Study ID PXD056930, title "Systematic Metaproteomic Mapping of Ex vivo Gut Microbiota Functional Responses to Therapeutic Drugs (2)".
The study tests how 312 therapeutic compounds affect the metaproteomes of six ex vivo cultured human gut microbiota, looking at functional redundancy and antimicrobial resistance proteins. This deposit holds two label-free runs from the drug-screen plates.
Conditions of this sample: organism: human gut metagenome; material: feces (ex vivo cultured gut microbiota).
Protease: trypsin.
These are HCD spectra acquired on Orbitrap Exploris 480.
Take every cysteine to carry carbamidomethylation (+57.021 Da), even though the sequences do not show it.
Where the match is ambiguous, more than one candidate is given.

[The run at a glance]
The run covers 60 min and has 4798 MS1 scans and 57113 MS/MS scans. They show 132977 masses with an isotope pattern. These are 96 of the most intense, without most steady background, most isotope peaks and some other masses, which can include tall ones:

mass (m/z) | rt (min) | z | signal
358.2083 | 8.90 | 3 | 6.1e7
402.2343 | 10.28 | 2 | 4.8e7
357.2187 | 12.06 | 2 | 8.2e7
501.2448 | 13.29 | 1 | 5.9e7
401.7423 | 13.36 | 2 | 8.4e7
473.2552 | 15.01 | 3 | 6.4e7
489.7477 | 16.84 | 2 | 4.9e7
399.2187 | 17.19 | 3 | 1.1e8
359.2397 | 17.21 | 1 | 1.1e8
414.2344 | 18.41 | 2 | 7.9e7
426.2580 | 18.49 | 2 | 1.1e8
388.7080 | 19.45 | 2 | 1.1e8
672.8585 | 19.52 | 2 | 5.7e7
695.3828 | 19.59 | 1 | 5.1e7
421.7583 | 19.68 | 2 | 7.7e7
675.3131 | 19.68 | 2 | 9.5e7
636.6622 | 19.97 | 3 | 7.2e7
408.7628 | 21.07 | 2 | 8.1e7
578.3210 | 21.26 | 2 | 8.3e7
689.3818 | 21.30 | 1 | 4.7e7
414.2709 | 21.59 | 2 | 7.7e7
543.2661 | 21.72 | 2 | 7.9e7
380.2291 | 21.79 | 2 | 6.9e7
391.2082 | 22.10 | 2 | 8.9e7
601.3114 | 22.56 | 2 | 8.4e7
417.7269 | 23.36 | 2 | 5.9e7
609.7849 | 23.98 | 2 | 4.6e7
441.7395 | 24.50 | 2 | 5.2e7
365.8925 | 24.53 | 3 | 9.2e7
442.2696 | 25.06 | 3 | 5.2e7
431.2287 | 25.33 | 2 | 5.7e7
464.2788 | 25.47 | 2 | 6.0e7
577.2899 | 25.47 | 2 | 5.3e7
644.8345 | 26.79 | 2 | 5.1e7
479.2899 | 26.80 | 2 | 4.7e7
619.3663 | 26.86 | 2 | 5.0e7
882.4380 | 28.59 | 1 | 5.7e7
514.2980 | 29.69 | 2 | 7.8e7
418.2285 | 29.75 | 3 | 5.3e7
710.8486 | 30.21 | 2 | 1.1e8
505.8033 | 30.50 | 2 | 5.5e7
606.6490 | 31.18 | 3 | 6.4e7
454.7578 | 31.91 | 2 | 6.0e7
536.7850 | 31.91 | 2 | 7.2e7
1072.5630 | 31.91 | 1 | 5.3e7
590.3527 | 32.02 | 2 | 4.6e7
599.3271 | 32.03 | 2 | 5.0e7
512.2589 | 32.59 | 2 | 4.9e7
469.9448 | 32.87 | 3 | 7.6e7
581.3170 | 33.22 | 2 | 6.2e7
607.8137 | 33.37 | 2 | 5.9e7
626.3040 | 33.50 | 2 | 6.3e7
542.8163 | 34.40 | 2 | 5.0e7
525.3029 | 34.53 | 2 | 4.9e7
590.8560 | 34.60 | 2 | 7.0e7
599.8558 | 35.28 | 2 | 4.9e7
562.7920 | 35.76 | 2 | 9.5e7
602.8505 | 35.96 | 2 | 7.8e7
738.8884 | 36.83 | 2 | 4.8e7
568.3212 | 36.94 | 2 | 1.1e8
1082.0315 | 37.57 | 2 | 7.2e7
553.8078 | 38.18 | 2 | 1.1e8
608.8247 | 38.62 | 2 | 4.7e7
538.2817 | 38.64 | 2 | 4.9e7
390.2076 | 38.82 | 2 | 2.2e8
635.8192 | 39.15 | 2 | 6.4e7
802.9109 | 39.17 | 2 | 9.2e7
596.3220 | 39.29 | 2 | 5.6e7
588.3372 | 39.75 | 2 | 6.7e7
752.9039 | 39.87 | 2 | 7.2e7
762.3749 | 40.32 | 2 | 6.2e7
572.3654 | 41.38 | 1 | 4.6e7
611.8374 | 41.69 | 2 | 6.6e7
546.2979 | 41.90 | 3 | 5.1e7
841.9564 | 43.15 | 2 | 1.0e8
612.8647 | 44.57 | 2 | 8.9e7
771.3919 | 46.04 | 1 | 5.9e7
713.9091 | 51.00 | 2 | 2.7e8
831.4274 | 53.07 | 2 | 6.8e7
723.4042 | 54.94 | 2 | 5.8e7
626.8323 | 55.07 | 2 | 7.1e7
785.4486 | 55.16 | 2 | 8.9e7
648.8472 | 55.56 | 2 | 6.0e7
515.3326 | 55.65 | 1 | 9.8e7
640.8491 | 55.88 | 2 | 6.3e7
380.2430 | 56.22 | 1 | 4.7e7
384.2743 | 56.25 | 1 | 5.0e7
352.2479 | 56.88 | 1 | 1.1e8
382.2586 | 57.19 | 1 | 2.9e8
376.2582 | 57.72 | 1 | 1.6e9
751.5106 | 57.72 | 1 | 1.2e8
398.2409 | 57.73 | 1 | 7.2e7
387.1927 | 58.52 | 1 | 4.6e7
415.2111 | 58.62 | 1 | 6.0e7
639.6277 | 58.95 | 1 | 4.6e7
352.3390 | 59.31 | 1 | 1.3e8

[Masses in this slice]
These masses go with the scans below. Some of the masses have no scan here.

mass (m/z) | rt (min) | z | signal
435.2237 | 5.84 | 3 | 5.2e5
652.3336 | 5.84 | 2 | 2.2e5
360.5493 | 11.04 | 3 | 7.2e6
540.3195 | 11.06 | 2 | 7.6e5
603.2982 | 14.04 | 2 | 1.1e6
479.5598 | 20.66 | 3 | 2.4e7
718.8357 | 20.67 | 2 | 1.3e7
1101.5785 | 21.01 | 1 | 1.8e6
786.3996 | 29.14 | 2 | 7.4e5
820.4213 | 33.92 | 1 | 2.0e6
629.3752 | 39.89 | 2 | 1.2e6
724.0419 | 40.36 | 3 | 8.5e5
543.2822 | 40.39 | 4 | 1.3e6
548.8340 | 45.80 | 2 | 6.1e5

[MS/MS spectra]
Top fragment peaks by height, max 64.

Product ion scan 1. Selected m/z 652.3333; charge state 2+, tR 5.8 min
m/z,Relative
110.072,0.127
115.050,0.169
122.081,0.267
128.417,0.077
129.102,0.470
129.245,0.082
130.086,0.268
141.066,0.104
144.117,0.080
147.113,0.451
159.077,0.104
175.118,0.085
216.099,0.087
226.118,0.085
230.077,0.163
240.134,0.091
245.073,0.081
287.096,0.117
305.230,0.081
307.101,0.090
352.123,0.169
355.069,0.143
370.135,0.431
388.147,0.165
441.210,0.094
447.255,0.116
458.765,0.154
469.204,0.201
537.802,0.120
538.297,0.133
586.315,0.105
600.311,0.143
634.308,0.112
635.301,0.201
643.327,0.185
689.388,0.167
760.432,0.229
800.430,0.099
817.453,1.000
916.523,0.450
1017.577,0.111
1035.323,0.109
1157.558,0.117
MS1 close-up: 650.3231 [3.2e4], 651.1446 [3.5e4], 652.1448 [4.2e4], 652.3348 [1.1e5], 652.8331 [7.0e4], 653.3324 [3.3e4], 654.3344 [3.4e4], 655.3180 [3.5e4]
Peptide candidates:
1. GGDGTVGANKNSVK, 0.99
Fragment matches: 115.05 [b(2)], 129.10 [y(1)-H2O], 130.09 [y(1)-NH3], 141.07 [internal GT-H2O], 147.11 [y(1)], 159.08 [internal GT], 230.08 [b(3)], 287.10 [b(4)], 370.14 [b(5)-H2O], 388.15 [b(5)], 447.26 [y(4)], 458.77 [y(9)++], 469.20 [b(6)-H2O], 537.80 [y(11)++], 586.32 [y(12)-H2O++], 643.33 [parent-H2O++], 689.39 [y(6)], 760.43 [y(7)], 800.43 [y(8)-NH3], 817.45 [y(8)], 916.52 [y(9)], 1017.58 [y(10)], 1157.56 [b(13)]

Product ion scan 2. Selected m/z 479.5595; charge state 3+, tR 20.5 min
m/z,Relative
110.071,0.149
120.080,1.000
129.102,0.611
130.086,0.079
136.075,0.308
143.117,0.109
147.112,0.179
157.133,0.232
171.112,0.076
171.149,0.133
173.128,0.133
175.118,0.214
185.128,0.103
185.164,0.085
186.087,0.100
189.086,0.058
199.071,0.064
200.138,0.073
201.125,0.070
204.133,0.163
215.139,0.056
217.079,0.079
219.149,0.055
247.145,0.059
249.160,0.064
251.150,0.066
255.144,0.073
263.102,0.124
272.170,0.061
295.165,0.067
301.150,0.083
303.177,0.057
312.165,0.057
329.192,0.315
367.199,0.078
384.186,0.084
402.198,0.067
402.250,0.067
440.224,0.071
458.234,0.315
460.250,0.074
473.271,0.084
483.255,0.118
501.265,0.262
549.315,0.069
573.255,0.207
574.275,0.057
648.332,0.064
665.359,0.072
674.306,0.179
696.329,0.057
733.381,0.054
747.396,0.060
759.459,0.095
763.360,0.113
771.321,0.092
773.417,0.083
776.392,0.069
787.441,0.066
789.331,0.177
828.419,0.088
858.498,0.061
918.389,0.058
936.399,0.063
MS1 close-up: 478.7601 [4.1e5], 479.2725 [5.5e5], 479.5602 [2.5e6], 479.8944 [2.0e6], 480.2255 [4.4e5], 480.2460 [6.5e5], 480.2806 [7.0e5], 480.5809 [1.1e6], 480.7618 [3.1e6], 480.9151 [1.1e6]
Peptide candidates:
1. KGDTVFDTDEGPR, 0.99
Fragment matches: 120.08 [imm(F)], 175.12 [y(1)], 189.09 [internal DT-CO], 199.07 [internal DT-H2O], 217.08 [internal DT], 219.15 [internal VF-CO], 247.15 [internal VF], 255.14 [y(2)-NH3], 263.10 [internal FD], 272.17 [y(2)], 301.15 [b(3)], 312.17 [y(3)-NH3], 329.19 [y(3)], 384.19 [b(4)-H2O], 402.20 [b(4)], 440.22 [y(4)-H2O], 458.23 [y(4)], 473.27 [a(5)], 483.26 [b(5)-H2O], 501.27 [b(5)], 573.26 [y(5)], 648.33 [b(6)], 674.31 [y(6)], 763.36 [b(7)], 771.32 [y(7)-H2O], 789.33 [y(7)], 918.39 [y(8)-H2O], 936.40 [y(8)]

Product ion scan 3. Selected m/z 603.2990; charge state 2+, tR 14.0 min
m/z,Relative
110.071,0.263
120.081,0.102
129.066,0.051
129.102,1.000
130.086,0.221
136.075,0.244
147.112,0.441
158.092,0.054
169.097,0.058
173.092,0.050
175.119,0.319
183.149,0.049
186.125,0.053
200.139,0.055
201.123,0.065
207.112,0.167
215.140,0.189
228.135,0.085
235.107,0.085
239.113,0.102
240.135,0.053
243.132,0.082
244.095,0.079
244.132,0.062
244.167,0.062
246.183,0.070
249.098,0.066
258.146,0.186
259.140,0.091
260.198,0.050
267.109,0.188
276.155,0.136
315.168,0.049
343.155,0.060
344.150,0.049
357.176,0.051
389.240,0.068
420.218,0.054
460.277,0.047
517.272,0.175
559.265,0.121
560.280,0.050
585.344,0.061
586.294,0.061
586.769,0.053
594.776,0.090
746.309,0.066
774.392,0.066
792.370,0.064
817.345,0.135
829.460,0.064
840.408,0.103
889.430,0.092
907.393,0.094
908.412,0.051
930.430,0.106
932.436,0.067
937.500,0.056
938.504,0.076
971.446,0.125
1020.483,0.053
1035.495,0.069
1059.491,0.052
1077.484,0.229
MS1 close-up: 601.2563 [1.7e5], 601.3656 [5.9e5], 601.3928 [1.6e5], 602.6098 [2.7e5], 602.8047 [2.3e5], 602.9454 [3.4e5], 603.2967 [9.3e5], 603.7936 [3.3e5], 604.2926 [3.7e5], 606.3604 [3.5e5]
Peptide candidates:
1. KGMDANEALEK, 0.99
Fragment matches: 129.10 [y(1)-H2O], 130.09 [y(1)-NH3], 147.11 [y(1)], 169.10 [b(2)-NH3], 186.13 [b(2)], 258.15 [y(2)-H2O], 276.16 [y(2)], 389.24 [y(3)], 460.28 [y(4)], 594.78 [parent-NH3++], 746.31 [b(7)], 774.39 [y(7)], 817.35 [b(8)], 889.43 [y(8)], 930.43 [b(9)], 1020.48 [y(9)], 1059.49 [b(10)], 1077.48 [y(10)]

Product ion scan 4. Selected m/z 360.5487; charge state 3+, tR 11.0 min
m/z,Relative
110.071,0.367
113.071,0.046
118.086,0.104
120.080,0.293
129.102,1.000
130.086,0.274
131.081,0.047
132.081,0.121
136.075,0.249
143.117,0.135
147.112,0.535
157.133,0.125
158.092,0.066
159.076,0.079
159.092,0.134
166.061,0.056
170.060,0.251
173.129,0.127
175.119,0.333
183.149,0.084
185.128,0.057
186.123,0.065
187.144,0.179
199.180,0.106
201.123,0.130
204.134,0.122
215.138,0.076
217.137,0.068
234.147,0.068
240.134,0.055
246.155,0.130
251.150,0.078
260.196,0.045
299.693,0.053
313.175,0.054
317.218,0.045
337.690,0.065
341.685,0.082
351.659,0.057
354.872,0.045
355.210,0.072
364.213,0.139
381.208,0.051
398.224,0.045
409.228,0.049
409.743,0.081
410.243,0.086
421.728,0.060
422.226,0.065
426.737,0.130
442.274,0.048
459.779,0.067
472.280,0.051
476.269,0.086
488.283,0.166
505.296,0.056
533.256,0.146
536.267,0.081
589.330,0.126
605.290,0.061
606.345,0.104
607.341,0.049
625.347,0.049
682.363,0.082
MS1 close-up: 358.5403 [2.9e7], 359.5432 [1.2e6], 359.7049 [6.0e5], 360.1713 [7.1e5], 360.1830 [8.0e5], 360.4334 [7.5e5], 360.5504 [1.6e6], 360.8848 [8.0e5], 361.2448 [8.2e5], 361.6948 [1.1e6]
Peptide candidates:
1. KVGLGHGNLGK, 0.99
Fragment matches: 110.07 [imm(H)], 129.10 [y(1)-H2O], 130.09 [y(1)-NH3], 147.11 [y(1)], 186.12 [y(2)-H2O], 204.13 [y(2)], 313.18 [y(6)++], 317.22 [y(3)], 341.69 [y(7)++], 354.87 [parent-NH3+++], 398.22 [y(8)++], 426.74 [y(9)++], 476.27 [y(10)++], 488.28 [y(5)], 625.35 [y(6)], 682.36 [y(7)]

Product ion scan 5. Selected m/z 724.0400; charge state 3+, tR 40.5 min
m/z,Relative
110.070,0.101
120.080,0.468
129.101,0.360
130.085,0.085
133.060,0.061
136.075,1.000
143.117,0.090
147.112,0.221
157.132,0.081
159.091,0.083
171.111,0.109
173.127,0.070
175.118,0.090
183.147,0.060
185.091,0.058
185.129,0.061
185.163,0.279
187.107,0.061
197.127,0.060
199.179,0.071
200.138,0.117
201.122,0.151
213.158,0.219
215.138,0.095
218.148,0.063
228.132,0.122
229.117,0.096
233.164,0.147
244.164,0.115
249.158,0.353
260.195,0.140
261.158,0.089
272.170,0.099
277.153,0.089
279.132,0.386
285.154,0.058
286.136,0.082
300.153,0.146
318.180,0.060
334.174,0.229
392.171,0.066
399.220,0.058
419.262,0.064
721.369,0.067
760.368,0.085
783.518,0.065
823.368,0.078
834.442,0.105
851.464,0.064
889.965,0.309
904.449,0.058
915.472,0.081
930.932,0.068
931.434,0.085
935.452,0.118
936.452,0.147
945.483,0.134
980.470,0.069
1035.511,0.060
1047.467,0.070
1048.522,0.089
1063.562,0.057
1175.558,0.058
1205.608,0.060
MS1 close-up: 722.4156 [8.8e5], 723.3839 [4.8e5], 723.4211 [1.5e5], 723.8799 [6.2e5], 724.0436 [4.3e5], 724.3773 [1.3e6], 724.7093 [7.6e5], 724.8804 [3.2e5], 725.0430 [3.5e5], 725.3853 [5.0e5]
Peptide candidates:
1. YLDPPLHEFLPTKDEDIK, 0.90
Fragment matches: 110.07 [imm(H)], 120.08 [imm(F)], 129.10 [y(1)-H2O], 130.09 [y(1)-NH3], 136.08 [imm(Y)], 147.11 [y(1)], 249.16 [a(2)], 260.20 [y(2)], 277.15 [b(2)], 889.97 [y(15)++], 945.48 [y(8)]

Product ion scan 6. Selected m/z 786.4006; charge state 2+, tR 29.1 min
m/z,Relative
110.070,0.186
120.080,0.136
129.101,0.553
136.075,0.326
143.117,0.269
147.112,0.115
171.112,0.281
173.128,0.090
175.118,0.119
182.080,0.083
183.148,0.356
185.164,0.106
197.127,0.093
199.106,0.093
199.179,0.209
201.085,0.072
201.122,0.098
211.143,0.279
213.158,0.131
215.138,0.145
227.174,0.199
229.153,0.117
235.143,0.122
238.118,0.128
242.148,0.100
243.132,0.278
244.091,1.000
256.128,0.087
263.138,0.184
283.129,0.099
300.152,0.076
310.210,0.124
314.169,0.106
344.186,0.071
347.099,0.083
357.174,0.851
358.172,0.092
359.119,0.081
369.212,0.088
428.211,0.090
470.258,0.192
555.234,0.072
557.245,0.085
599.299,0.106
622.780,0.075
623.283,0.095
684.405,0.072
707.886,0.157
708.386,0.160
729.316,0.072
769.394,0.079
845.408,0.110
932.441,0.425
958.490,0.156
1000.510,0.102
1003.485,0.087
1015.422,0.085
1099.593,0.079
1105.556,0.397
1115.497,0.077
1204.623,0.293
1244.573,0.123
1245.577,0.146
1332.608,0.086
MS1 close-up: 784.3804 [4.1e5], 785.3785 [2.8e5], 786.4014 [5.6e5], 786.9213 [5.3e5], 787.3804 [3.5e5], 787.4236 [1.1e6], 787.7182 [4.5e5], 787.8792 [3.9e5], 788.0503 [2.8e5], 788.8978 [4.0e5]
Peptide candidates:
1. LITPSGEEAAREEGI, 0.45
Fragment matches: 171.11 [y(2)-H2O], 199.18 [a(2)], 227.17 [b(2)], 300.15 [y(3)-H2O], 310.21 [b(3)-H2O], 622.78 [y(12)++], 623.28 [y(12)++ isotope], 1003.49 [y(9)], 1244.57 [y(12)], 1245.58 [y(12) isotope]

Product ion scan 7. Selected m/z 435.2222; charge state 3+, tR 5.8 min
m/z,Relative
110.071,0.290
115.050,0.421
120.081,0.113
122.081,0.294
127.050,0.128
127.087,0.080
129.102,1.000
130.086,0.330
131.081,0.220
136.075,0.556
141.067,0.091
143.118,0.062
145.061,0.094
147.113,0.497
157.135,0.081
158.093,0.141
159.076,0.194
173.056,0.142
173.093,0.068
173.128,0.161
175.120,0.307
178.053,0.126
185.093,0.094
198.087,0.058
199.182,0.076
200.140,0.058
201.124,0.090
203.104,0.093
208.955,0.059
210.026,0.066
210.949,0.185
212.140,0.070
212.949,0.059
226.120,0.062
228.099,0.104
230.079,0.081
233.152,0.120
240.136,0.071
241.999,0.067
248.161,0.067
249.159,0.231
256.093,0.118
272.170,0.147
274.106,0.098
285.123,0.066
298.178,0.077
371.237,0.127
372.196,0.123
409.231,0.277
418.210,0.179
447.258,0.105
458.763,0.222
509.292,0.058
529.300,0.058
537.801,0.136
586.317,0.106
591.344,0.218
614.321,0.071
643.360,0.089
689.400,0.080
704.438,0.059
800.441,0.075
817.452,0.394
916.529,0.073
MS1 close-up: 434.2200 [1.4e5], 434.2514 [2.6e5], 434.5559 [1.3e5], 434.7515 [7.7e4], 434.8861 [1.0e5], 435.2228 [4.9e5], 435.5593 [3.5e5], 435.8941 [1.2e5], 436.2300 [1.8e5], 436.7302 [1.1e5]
The same neutral mass as scan 1, at another charge and at about the same time. Recurring here: scan 1's b(3), y(1), y(4), y(6), y(8), y(9), y(9)++ and y(11)++.
Peptide candidates:
1. GGDGTVGANKNSVK, 0.99
Fragment matches: 115.05 [b(2)], 129.10 [y(1)-H2O], 130.09 [y(1)-NH3], 147.11 [y(1)], 230.08 [b(3)], 256.09 [internal DGT-H2O], 274.11 [internal DGT], 409.23 [y(8)++], 447.26 [y(4)], 458.76 [y(9)++], 509.29 [y(10)++], 537.80 [y(11)++], 586.32 [y(12)-H2O++], 689.40 [y(6)], 800.44 [y(8)-NH3], 817.45 [y(8)], 916.53 [y(9)]

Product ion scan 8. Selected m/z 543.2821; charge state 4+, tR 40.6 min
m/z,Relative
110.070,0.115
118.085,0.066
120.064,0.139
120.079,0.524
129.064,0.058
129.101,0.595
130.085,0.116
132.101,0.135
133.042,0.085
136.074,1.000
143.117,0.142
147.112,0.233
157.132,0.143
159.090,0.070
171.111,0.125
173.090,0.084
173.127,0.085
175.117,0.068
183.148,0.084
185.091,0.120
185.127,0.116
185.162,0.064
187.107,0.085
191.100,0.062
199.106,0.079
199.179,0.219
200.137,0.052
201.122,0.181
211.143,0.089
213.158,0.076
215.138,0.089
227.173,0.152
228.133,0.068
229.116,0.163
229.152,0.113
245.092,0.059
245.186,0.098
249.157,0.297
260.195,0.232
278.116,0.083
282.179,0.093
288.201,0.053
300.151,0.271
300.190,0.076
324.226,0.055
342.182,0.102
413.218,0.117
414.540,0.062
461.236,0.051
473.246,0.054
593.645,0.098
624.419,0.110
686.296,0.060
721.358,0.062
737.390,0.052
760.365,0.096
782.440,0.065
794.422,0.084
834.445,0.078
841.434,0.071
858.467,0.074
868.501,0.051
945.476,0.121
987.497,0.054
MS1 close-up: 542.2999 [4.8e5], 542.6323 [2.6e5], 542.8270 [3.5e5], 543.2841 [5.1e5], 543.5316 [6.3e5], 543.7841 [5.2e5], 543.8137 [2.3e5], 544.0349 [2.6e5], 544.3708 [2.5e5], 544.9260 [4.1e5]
Same neutral mass as scan 5, in a different charge state and at about the same time. The peaks in common include that scan's y(1), y(2) and y(8).
Peptide candidates:
1. YLDPPLHEFLPTKDEDIK, 0.90
Fragment matches: 110.07 [imm(H)], 120.08 [imm(F)], 129.10 [y(1)-H2O], 130.09 [y(1)-NH3], 136.07 [imm(Y)], 147.11 [y(1)], 249.16 [a(2)], 260.20 [y(2)], 473.25 [y(8)++], 593.65 [y(15)+++], 686.30 [internal PTKDED], 721.36 [internal PPLHEF], 737.39 [internal PLHEFL], 841.43 [y(14)++], 945.48 [y(8)]

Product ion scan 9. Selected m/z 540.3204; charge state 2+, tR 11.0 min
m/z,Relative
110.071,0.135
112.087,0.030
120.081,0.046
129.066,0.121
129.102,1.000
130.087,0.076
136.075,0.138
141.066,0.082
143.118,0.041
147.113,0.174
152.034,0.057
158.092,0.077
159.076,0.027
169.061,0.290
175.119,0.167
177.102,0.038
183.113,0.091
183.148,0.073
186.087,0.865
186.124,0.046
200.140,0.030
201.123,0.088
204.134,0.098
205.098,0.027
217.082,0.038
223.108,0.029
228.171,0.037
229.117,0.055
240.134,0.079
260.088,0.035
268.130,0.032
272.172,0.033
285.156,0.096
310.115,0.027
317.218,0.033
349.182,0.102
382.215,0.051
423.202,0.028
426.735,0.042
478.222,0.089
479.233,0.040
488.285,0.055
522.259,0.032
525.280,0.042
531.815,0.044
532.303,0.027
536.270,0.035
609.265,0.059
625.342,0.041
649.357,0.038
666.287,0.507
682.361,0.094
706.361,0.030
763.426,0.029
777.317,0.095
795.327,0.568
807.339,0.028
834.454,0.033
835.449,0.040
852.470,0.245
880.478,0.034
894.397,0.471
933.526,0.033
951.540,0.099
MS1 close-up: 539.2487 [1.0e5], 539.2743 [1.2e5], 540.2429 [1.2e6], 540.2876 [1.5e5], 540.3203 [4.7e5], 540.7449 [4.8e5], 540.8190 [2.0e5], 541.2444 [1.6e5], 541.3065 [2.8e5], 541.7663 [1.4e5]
The same neutral mass as scan 4, in a different charge state and at about the same time. Shared peaks include that scan's y(1), y(2), y(3), y(5), y(6), y(7) and y(9)++.
Peptide candidates:
1. KVGLGHGNLGK, 0.99
Fragment matches: 110.07 [imm(H)], 129.10 [y(1)-H2O], 130.09 [y(1)-NH3], 147.11 [y(1)], 186.12 [y(2)-H2O], 204.13 [y(2)], 228.17 [b(2)], 317.22 [y(3)], 382.22 [b(8)++], 426.74 [y(9)++], 488.29 [y(5)], 625.34 [y(6)], 682.36 [y(7)], 763.43 [b(8)], 835.45 [y(9)-NH3], 852.47 [y(9)], 933.53 [b(10)], 951.54 [y(10)]

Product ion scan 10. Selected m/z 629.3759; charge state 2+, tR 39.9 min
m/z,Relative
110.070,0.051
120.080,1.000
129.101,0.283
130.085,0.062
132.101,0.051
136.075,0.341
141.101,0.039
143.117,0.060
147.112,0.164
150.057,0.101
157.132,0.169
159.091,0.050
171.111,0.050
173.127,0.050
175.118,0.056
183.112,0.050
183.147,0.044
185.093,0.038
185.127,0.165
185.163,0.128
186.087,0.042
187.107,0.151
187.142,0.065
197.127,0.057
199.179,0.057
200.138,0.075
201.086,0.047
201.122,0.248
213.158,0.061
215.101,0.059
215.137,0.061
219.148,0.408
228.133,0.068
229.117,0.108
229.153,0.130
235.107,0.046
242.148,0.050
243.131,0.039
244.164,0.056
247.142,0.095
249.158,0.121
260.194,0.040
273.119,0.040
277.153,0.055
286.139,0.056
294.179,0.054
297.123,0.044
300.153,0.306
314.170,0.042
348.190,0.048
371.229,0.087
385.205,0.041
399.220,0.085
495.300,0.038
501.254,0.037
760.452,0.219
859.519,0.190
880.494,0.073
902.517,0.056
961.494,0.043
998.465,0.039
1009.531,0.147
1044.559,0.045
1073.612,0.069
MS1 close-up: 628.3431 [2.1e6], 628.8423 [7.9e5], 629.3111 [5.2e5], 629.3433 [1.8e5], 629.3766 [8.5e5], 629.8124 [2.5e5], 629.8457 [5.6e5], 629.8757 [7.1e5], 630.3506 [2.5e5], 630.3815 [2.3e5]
Peptide candidates:
1. LADVVGSTAALLK, 0.99
Fragment matches: 129.10 [y(1)-H2O], 130.09 [y(1)-NH3], 147.11 [y(1)], 157.13 [a(2)], 185.13 [b(2)], 260.19 [y(2)], 286.14 [internal ADV], 300.15 [b(3)], 314.17 [internal DVV], 371.23 [a(4)], 385.21 [internal ADVV], 399.22 [b(4)], 760.45 [y(8)], 859.52 [y(9)], 1073.61 [y(11)]

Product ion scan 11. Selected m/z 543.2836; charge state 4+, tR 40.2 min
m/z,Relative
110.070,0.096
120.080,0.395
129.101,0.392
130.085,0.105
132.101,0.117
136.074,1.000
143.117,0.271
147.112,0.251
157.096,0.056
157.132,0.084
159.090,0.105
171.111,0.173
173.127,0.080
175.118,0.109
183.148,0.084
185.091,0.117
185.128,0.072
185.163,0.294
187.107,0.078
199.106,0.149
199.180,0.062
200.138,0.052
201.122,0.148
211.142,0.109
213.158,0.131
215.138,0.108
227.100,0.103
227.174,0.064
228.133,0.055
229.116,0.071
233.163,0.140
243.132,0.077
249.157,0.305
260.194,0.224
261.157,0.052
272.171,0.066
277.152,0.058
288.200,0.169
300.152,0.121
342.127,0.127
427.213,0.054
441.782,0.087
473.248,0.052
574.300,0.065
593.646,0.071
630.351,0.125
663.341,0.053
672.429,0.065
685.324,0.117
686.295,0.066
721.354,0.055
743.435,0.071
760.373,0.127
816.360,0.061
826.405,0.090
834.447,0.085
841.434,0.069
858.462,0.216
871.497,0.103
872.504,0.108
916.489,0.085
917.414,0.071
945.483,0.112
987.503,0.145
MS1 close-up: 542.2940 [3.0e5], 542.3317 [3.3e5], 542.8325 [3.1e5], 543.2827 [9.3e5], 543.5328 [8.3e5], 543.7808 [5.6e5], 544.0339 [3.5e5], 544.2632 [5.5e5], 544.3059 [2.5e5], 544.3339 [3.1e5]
Same precursor as scan 8 and at about the same time. Recurring here: that scan's y(1), y(2), y(8), y(8)++, y(14)++ and y(15)+++.
Peptide candidates:
1. YLDPPLHEFLPTKDEDIK, 0.90
Fragment matches: 110.07 [imm(H)], 120.08 [imm(F)], 129.10 [y(1)-H2O], 130.09 [y(1)-NH3], 136.07 [imm(Y)], 147.11 [y(1)], 249.16 [a(2)], 260.19 [y(2)], 277.15 [b(2)], 473.25 [y(8)++], 593.65 [y(15)+++], 686.30 [internal PTKDED], 841.43 [y(14)++], 945.48 [y(8)]

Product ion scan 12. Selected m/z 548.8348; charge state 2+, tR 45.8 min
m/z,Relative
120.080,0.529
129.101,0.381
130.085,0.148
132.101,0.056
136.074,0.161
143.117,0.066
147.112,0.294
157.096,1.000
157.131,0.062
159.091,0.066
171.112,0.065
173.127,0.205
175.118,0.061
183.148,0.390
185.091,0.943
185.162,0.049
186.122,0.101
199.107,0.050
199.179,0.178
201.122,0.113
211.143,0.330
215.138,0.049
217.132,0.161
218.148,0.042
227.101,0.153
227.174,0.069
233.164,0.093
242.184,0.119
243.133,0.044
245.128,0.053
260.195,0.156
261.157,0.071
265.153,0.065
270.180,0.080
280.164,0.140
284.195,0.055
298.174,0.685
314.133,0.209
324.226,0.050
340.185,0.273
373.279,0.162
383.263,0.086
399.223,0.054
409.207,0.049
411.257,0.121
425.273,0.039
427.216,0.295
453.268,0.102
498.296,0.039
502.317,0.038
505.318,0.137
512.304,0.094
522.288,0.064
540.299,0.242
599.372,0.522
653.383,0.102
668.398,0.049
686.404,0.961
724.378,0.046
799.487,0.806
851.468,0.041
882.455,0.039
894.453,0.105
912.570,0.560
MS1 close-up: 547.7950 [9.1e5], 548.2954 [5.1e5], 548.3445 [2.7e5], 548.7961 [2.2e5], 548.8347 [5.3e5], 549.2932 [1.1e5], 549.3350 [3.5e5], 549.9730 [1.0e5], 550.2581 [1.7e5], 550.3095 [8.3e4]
Peptide candidates:
1. SPLISPELLK, 0.99
Fragment matches: 129.10 [y(1)-H2O], 130.09 [y(1)-NH3], 147.11 [y(1)], 157.10 [a(2)], 173.13 [internal IS-CO], 183.15 [internal PL-CO], 185.09 [b(2)], 199.11 [internal PE-CO], 199.18 [internal LI-CO], 201.12 [internal IS], 211.14 [internal PL], 215.14 [internal EL-CO], 227.10 [internal PE], 227.17 [internal LI], 242.18 [y(2)-H2O], 243.13 [internal EL], 260.20 [y(2)], 270.18 [a(3)], 280.16 [b(3)-H2O], 298.17 [b(3)], 314.13 [internal SPE], 324.23 [internal PLI], 340.19 [internal PEL], 373.28 [y(3)], 383.26 [a(4)], 411.26 [b(4)], 427.22 [internal ISPE], 453.27 [internal PELL], 502.32 [y(4)], 505.32 [y(9)++], 599.37 [y(5)], 668.40 [y(6)-H2O], 686.40 [y(6)], 724.38 [b(7)], 799.49 [y(7)], 912.57 [y(8)]

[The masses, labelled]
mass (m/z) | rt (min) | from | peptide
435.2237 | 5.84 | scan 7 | GGDGTVGANKNSVK
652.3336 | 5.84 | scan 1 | GGDGTVGANKNSVK
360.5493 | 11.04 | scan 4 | KVGLGHGNLGK
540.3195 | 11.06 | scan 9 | KVGLGHGNLGK
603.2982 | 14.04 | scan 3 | KGMDANEALEK
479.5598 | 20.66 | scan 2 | KGDTVFDTDEGPR
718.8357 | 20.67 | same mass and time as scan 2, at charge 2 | KGDTVFDTDEGPR
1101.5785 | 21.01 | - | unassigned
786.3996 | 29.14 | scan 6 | LITPSGEEAAREEGI (only a guess)
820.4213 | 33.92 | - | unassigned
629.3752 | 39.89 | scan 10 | LADVVGSTAALLK
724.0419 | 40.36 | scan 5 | YLDPPLHEFLPTKDEDIK
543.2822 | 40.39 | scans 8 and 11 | YLDPPLHEFLPTKDEDIK
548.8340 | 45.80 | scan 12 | SPLISPELLK